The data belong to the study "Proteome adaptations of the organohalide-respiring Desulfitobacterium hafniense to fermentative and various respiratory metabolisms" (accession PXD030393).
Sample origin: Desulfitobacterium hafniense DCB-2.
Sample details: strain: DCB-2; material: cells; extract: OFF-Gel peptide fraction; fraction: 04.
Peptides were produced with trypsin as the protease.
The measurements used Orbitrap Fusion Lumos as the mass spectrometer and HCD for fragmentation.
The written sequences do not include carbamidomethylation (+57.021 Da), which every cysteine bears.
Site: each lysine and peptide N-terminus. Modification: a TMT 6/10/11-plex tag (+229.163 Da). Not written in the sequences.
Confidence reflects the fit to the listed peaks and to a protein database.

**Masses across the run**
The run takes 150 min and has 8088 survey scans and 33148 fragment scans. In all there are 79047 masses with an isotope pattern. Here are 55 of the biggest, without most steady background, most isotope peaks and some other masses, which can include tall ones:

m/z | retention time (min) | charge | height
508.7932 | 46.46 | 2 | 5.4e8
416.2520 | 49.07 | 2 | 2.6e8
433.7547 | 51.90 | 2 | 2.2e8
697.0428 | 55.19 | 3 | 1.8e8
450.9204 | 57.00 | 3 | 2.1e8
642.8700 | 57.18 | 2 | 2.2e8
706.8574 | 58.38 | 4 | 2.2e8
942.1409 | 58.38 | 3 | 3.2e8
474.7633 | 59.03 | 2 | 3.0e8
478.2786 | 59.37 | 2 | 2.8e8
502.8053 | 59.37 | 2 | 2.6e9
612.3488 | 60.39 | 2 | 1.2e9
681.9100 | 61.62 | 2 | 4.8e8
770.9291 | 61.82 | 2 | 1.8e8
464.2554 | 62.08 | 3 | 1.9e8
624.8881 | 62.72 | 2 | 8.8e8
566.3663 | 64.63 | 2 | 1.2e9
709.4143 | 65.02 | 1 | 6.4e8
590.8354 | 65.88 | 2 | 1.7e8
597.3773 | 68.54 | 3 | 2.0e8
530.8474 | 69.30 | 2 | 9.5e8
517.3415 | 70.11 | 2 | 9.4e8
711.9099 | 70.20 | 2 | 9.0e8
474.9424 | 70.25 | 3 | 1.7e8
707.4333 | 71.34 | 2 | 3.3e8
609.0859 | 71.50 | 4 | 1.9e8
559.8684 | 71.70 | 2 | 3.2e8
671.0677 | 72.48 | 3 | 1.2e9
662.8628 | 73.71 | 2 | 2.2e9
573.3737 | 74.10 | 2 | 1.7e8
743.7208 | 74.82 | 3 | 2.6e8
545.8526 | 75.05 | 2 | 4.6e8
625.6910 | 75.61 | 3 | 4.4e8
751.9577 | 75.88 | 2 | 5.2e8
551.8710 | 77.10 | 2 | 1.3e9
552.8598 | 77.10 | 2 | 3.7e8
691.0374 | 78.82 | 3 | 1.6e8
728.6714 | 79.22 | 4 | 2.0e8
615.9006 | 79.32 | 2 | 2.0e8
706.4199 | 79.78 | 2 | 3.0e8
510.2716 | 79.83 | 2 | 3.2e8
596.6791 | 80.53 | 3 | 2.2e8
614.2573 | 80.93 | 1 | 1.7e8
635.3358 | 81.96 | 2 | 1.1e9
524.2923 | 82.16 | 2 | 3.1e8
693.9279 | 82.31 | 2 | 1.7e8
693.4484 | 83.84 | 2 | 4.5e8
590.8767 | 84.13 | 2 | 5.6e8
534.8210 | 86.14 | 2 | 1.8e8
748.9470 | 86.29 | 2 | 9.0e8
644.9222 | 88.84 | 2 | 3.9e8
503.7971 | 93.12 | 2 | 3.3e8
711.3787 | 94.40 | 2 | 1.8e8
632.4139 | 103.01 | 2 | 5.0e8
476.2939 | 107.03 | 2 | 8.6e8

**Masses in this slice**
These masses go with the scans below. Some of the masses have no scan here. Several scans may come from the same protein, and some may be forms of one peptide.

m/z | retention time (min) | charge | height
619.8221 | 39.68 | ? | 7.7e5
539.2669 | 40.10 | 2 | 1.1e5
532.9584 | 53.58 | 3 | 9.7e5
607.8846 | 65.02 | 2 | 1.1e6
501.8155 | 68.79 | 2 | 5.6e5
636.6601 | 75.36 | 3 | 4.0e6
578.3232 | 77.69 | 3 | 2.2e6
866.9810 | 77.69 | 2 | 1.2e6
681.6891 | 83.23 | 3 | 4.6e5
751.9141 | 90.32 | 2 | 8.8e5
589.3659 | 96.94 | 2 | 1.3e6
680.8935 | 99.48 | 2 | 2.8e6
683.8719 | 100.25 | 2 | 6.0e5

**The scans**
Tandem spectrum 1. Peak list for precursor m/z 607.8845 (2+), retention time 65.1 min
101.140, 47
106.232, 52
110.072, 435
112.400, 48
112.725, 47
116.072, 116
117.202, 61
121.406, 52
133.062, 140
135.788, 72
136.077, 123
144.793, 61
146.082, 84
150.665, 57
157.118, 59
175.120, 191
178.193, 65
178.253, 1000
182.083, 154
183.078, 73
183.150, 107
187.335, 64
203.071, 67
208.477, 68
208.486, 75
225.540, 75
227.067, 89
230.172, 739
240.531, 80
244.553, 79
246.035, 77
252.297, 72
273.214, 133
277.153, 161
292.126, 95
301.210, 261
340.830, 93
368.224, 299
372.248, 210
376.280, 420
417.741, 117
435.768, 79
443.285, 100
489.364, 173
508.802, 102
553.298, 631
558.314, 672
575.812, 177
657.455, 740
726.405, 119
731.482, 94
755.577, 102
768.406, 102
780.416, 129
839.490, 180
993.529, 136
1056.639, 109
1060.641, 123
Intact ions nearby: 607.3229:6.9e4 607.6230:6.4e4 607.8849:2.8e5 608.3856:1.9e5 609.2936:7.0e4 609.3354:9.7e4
Leading candidate: AAADPAIK
Reliability: 98%
Also possible: none
Protein: PEP-utilising protein mobile region (Dhaf_4241, B8FUH8)
Peaks accounted for: 376.280 = y1, 489.364 = y2, 657.455 = y4, 301.210 = b1, 372.248 = b2, 443.285 = b3, 558.314 = b4, 726.405 = b6, 839.490 = b7, 273.214 = a1, 230.172 = cleaved tag

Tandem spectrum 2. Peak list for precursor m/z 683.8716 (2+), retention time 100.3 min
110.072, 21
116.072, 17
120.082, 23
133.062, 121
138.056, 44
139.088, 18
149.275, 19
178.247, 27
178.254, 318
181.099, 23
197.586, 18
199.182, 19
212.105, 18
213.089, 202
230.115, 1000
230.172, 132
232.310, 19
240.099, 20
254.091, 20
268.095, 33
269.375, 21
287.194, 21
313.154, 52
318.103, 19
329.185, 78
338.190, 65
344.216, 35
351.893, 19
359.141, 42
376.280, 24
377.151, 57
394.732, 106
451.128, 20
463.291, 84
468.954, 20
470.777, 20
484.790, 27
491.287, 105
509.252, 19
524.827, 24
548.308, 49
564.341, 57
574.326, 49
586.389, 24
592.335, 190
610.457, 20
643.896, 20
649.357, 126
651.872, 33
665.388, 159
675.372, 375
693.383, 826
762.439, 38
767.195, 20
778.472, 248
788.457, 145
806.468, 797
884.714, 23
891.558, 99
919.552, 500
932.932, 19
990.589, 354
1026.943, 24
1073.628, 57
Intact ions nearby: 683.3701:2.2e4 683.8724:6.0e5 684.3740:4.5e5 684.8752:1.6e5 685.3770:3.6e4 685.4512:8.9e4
Leading candidate: GGFTTILAM(+15.99)PN
Reliability: 99%
Also possible: none
Protein: Dihydroorotase (pyrC, B8FT12)
Peaks accounted for: 133.062 = y1, 230.115 = y2, 377.151 = y3, 287.194 = b1, 344.216 = b2, 491.287 = b3, 592.335 = b4, 693.383 = b5, 806.468 = b6, 919.552 = b7, 990.589 = b8, 212.105 = y2-H2O, 213.089 = y2-NH3, 313.154 = y3-CH4SO, 359.141 = y3-H2O, 574.326 = b4-H2O, 675.372 = b5-H2O, 788.457 = b6-H2O, 1073.628 = b9-CH4SO, 463.291 = a3, 564.341 = a4, 665.388 = a5, 778.472 = a6, 891.558 = a7, 651.872 = p-CH4SO^2, 120.082 = imm. F, 230.172 = cleaved tag

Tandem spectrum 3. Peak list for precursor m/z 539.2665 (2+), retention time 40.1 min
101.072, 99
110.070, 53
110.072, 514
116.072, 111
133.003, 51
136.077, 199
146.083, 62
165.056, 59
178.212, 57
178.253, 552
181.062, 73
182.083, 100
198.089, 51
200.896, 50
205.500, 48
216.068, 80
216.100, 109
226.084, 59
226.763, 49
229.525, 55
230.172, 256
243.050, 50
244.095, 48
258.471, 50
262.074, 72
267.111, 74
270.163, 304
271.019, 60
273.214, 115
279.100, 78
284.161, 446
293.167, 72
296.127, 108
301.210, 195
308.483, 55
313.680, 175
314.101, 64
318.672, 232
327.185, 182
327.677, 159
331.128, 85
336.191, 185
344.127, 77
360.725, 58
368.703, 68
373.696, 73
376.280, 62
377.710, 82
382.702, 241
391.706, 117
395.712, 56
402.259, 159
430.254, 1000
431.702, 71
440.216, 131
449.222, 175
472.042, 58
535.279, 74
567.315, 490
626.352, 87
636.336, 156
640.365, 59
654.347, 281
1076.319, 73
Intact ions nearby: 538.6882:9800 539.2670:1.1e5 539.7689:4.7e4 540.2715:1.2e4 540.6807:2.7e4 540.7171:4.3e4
Leading candidate: AEHSQNY
Reliability: 98%
Also possible: none
Protein: PEP-utilising protein mobile region (Dhaf_4241, B8FUH8)
Peaks accounted for: 182.083 = y1, 296.127 = y2, 301.210 = b1, 430.254 = b2, 567.315 = b3, 654.347 = b4, 327.677 = b4^2, 391.706 = b5^2, 279.100 = y2-NH3, 636.336 = b4-H2O, 318.672 = b4-H2O^2, 382.702 = b5-H2O^2, 440.216 = b6-NH3^2, 273.214 = a1, 402.259 = a2, 626.352 = a4, 198.089 = int. SQ-H2O, 216.100 = int. SQ, 267.111 = int. EH, 101.072 = imm. Q, 110.072 = imm. H, 136.077 = imm. Y, 230.172 = cleaved tag

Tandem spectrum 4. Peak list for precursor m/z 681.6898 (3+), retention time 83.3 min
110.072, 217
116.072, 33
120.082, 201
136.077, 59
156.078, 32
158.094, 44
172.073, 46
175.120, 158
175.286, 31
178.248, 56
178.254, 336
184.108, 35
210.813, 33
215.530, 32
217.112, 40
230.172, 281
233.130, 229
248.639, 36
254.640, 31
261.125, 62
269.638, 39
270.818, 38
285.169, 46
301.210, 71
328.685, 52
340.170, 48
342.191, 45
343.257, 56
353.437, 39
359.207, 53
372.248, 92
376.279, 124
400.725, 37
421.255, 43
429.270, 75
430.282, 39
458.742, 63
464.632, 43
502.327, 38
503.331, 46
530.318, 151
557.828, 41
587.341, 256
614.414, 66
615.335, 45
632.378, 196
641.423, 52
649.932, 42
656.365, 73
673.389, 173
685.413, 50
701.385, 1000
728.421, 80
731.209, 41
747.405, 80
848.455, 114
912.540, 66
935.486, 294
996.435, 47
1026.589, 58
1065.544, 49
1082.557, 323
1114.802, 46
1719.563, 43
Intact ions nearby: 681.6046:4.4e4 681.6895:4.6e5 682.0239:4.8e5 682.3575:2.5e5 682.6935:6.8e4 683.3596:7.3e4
Leading candidate: AAGTGNPYFSTDTTAALR
Reliability: 99%
Also possible: none
Protein: Uridylate kinase (pyrH, Q24UF9)
Peaks accounted for: 175.120 = y1, 430.282 = y4, 632.378 = y6, 747.405 = y7, 848.455 = y8, 935.486 = y9, 1082.557 = y10, 301.210 = b1, 372.248 = b2, 429.270 = b3, 530.318 = b4, 587.341 = b5, 701.385 = b6, 158.094 = y1-NH3, 502.327 = a4, 673.389 = a6, 172.073 = int. GN, 233.130 = int. PY-CO, 261.125 = int. PY, 120.082 = imm. F, 136.077 = imm. Y, 230.172 = cleaved tag

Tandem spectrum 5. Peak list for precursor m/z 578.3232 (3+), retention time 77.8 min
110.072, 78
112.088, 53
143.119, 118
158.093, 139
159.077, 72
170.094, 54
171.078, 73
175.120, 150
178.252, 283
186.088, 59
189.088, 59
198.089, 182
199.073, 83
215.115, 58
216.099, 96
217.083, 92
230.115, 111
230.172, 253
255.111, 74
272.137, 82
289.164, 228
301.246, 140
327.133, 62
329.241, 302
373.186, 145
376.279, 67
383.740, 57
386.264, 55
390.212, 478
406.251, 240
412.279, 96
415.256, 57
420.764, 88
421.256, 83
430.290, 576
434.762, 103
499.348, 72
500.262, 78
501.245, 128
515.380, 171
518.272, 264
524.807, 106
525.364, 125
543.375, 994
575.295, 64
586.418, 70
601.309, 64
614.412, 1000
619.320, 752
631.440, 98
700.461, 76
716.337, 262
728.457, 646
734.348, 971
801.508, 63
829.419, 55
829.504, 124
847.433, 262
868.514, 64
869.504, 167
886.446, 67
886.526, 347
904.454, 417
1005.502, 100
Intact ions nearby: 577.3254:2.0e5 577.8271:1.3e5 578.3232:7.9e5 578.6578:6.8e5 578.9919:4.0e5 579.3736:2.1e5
Leading candidate: VTLANTGLDTQTGGR
Reliability: 99%
Also possible: none
Protein: Glucose-1-phosphate cytidylyltransferase (Dhaf_4187, B8FTV2)
Peaks accounted for: 175.120 = y1, 289.164 = y3, 390.212 = y4, 518.272 = y5, 619.320 = y6, 734.348 = y7, 847.433 = y8, 904.454 = y9, 1005.502 = y10, 329.241 = b1, 430.290 = b2, 543.375 = b3, 614.412 = b4, 728.457 = b5, 829.504 = b6, 886.526 = b7, 158.093 = y1-NH3, 215.115 = y2-NH3, 272.137 = y3-NH3, 373.186 = y4-NH3, 500.262 = y5-H2O, 501.245 = y5-NH3, 601.309 = y6-H2O, 716.337 = y7-H2O, 829.419 = y8-H2O, 886.446 = y9-H2O, 412.279 = b2-H2O, 525.364 = b3-H2O, 868.514 = b7-H2O, 869.504 = b7-NH3, 301.246 = a1, 515.380 = a3, 586.418 = a4, 700.461 = a5, 801.508 = a6, 159.077 = int. TG, 186.088 = int. AN, 189.088 = int. DT-CO, 198.089 = int. NT-H2O, 199.073 = int. DT-H2O, 216.099 = int. NT, 217.083 = int. DT, 230.115 = int. TQ, 112.088 = imm. R-NH3, 230.172 = cleaved tag

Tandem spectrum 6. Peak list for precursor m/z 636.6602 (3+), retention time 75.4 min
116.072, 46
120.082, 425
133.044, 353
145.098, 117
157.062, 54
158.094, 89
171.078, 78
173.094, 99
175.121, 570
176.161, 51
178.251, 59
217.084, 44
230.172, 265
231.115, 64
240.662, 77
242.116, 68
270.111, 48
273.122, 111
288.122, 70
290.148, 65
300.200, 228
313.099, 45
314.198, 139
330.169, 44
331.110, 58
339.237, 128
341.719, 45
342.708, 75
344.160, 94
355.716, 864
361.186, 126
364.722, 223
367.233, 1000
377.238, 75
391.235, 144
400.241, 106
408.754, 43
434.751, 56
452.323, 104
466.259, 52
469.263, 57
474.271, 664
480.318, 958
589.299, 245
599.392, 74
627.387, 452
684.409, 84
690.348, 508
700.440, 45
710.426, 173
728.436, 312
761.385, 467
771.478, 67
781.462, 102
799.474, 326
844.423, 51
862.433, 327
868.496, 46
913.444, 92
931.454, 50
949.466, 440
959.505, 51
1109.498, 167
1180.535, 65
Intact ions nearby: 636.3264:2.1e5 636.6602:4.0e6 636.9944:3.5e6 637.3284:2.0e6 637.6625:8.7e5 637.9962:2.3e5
Leading candidate: HLFTACSTATDLADR
Reliability: 99%
Also possible: none
Protein: Transcriptional regulator, MarR family (Dhaf_4406, B8FVK9)
Peaks accounted for: 175.121 = y1, 290.148 = y2, 361.186 = y3, 474.271 = y4, 589.299 = y5, 690.348 = y6, 761.385 = y7, 862.433 = y8, 949.466 = y9, 1109.498 = y10, 1180.535 = y11, 367.233 = b1, 480.318 = b2, 240.662 = b2^2, 627.387 = b3, 314.198 = b3^2, 728.436 = b4, 364.722 = b4^2, 799.474 = b5, 400.241 = b5^2, 959.505 = b6, 158.094 = y1-NH3, 273.122 = y2-NH3, 344.160 = y3-NH3, 844.423 = y8-H2O, 931.454 = y9-H2O, 710.426 = b4-H2O, 355.716 = b4-H2O^2, 781.462 = b5-H2O, 391.235 = b5-H2O^2, 339.237 = a1, 452.323 = a2, 599.392 = a3, 700.440 = a4, 771.478 = a5, 145.098 = int. TA-CO, 173.094 = int. TA, 217.084 = int. TD, 270.111 = int. ATD-H2O, 288.122 = int. ATD, 330.169 = int. TDL, 120.082 = imm. F, 133.044 = imm. C(cam), 230.172 = cleaved tag

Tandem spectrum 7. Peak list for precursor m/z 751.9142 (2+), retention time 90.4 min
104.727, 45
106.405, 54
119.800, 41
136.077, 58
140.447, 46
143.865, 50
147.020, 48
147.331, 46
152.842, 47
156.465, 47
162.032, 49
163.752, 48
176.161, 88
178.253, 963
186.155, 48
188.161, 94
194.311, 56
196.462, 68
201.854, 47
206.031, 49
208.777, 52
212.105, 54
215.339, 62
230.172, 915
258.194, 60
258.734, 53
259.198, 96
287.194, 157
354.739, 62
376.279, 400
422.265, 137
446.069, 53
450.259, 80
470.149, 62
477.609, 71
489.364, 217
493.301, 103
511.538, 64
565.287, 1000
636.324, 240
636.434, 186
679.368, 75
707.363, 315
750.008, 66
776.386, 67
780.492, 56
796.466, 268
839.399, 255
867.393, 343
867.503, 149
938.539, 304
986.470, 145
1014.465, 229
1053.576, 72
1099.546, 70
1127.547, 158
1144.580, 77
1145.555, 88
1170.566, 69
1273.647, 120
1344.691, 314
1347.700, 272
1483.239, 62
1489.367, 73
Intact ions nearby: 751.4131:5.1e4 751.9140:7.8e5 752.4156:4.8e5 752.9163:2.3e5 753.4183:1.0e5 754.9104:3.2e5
Leading candidate: GYDAACFLK
Reliability: 99%
Also possible: none
Protein: FAD-dependent pyridine nucleotide-disulphide oxidoreductase (Dhaf_0250, B8G0P9)
Peaks accounted for: 376.279 = y1, 489.364 = y2, 636.434 = y3, 796.466 = y4, 867.503 = y5, 938.539 = y6, 1053.576 = y7, 287.194 = b1, 450.259 = b2, 565.287 = b3, 636.324 = b4, 707.363 = b5, 867.393 = b6, 1014.465 = b7, 1127.547 = b8, 259.198 = a1, 422.265 = a2, 679.368 = a5, 839.399 = a6, 986.470 = a7, 136.077 = imm. Y, 230.172 = cleaved tag

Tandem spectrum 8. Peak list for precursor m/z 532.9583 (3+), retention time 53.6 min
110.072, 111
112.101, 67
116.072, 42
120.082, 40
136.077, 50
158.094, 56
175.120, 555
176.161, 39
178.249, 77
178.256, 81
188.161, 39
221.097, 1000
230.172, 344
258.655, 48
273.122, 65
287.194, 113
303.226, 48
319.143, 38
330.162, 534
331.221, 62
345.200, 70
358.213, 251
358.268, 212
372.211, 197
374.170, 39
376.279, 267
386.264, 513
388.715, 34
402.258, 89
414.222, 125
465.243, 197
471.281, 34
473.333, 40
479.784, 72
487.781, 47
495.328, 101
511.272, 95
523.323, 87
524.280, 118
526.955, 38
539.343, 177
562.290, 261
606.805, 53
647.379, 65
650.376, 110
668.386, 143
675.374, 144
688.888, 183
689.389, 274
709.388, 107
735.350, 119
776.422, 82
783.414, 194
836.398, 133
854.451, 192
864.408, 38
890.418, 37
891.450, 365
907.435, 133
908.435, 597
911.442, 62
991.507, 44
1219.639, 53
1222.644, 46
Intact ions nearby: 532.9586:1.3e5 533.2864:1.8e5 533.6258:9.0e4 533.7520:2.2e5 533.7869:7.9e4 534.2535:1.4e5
Leading candidate: no peptide assigned

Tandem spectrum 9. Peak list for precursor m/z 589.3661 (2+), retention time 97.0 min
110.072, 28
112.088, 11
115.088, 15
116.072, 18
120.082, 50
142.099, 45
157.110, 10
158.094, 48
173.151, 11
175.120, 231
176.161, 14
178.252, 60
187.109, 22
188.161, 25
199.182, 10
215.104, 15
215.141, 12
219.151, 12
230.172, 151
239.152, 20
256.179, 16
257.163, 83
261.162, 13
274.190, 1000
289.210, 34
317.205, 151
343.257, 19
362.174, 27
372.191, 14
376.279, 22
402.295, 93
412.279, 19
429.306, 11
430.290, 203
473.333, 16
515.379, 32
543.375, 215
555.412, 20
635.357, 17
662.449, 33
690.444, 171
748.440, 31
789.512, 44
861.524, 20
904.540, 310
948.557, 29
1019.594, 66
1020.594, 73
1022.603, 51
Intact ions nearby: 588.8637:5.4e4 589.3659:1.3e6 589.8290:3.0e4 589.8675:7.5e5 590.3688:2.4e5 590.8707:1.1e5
Leading candidate: SIIFVDVR
Reliability: 99%
Also possible: none
Protein: FAD-dependent pyridine nucleotide-disulphide oxidoreductase (Dhaf_0250, B8G0P9)
Peaks accounted for: 175.120 = y1, 274.190 = y2, 635.357 = y5, 748.440 = y6, 861.524 = y7, 317.205 = b1, 430.290 = b2, 543.375 = b3, 690.444 = b4, 789.512 = b5, 904.540 = b6, 157.110 = y1-H2O, 158.094 = y1-NH3, 256.179 = y2-H2O, 257.163 = y2-NH3, 372.191 = y3-NH3, 412.279 = b2-H2O, 289.210 = a1, 402.295 = a2, 515.379 = a3, 662.449 = a4, 187.109 = int. VD-CO, 215.104 = int. VD, 261.162 = int. IF, 362.174 = int. FVD, 112.088 = imm. R-NH3, 120.082 = imm. F, 230.172 = cleaved tag

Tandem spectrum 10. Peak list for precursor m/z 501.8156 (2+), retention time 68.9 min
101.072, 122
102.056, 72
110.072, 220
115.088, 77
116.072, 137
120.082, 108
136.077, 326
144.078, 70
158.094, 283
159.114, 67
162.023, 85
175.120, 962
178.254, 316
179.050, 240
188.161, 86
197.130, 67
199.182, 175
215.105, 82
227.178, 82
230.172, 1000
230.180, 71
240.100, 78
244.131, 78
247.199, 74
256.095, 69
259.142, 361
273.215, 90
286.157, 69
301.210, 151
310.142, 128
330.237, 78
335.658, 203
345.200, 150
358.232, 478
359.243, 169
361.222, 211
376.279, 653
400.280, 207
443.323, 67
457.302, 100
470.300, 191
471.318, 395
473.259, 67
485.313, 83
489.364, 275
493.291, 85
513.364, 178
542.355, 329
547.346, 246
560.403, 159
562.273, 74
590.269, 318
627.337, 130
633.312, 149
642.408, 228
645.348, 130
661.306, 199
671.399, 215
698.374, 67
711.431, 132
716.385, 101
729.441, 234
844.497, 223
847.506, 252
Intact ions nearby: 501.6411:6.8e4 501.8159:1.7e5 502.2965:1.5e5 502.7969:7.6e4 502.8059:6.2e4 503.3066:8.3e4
Leading candidate: AVLESVR
Reliability: 75%
Also possible: none
Protein: Glycogen synthase (glgA, B8G1G3), if the peptide is right
Peaks accounted for: 175.120 = y1, 361.222 = y3, 301.210 = b1, 400.280 = b2, 513.364 = b3, 642.408 = b4, 729.441 = b5, 158.094 = y1-NH3, 711.431 = b5-H2O, 273.215 = a1, 102.056 = imm. E, 230.172 = cleaved tag

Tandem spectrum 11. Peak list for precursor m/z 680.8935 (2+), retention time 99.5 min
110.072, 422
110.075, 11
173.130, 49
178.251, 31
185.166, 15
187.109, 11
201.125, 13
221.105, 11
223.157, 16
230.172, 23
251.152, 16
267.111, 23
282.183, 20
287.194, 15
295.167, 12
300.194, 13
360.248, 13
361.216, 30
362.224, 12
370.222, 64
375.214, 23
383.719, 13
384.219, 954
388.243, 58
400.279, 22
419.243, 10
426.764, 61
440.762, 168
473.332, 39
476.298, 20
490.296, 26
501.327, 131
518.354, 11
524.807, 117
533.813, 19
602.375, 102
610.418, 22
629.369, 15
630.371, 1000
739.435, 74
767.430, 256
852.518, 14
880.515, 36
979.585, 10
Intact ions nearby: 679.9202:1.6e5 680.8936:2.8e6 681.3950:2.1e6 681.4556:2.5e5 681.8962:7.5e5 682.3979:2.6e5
Leading candidate: GTLEHLVSIY
Reliability: 99%
Also possible: none
Protein: NUDIX hydrolase (Dhaf_3464, B8FQ21)
Peaks accounted for: 295.167 = y2, 287.194 = b1, 388.243 = b2, 501.327 = b3, 630.371 = b4, 767.430 = b5, 384.219 = b5^2, 880.515 = b6, 440.762 = b6^2, 979.585 = b7, 490.296 = b7^2, 533.813 = b8^2, 375.214 = b5-H2O^2, 524.807 = b8-H2O^2, 360.248 = a2, 473.332 = a3, 602.375 = a4, 739.435 = a5, 852.518 = a6, 173.130 = int. SI-CO, 187.109 = int. VS, 201.125 = int. SI, 223.157 = int. HL-CO, 251.152 = int. HL, 267.111 = int. EH, 282.183 = int. LVS-H2O, 300.194 = int. LVS, 110.072 = imm. H, 230.172 = cleaved tag

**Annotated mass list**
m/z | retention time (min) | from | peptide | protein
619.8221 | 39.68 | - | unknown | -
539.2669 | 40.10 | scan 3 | AEHSQNY | PEP-utilising protein mobile region (B8FUH8)
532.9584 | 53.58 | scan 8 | unknown | -
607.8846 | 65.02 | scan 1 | AAADPAIK | PEP-utilising protein mobile region (B8FUH8)
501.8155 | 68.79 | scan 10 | AVLESVR (uncertain) | glgA, if the peptide is right
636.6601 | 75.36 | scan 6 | HLFTACSTATDLADR | Transcriptional regulator, MarR family (B8FVK9)
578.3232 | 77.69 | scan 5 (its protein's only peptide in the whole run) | VTLANTGLDTQTGGR | Glucose-1-phosphate cytidylyltransferase (B8FTV2) (rests on one peptide)
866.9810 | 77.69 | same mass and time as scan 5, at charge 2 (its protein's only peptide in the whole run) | VTLANTGLDTQTGGR | Glucose-1-phosphate cytidylyltransferase (B8FTV2) (rests on one peptide)
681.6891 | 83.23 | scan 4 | AAGTGNPYFSTDTTAALR | pyrH
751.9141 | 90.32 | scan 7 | GYDAACFLK | FAD-dependent pyridine nucleotide-disulphide oxidoreductase (B8G0P9)
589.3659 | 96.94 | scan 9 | SIIFVDVR | FAD-dependent pyridine nucleotide-disulphide oxidoreductase (B8G0P9)
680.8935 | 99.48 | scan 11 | GTLEHLVSIY | NUDIX hydrolase (B8FQ21)
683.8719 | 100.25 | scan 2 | GGFTTILAM(+15.99)PN | pyrC

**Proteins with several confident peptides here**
- Scans 1 and 3: 2 peptides of PEP-utilising protein mobile region (Dhaf_4241, B8FUH8). These scans cover residues 214-221 and 397-403 of its 560 residues.
- Scans 7 and 9: 2 peptides of FAD-dependent pyridine nucleotide-disulphide oxidoreductase (Dhaf_0250, B8G0P9). These scans cover residues 477-484 and 530-538 of its 564 residues.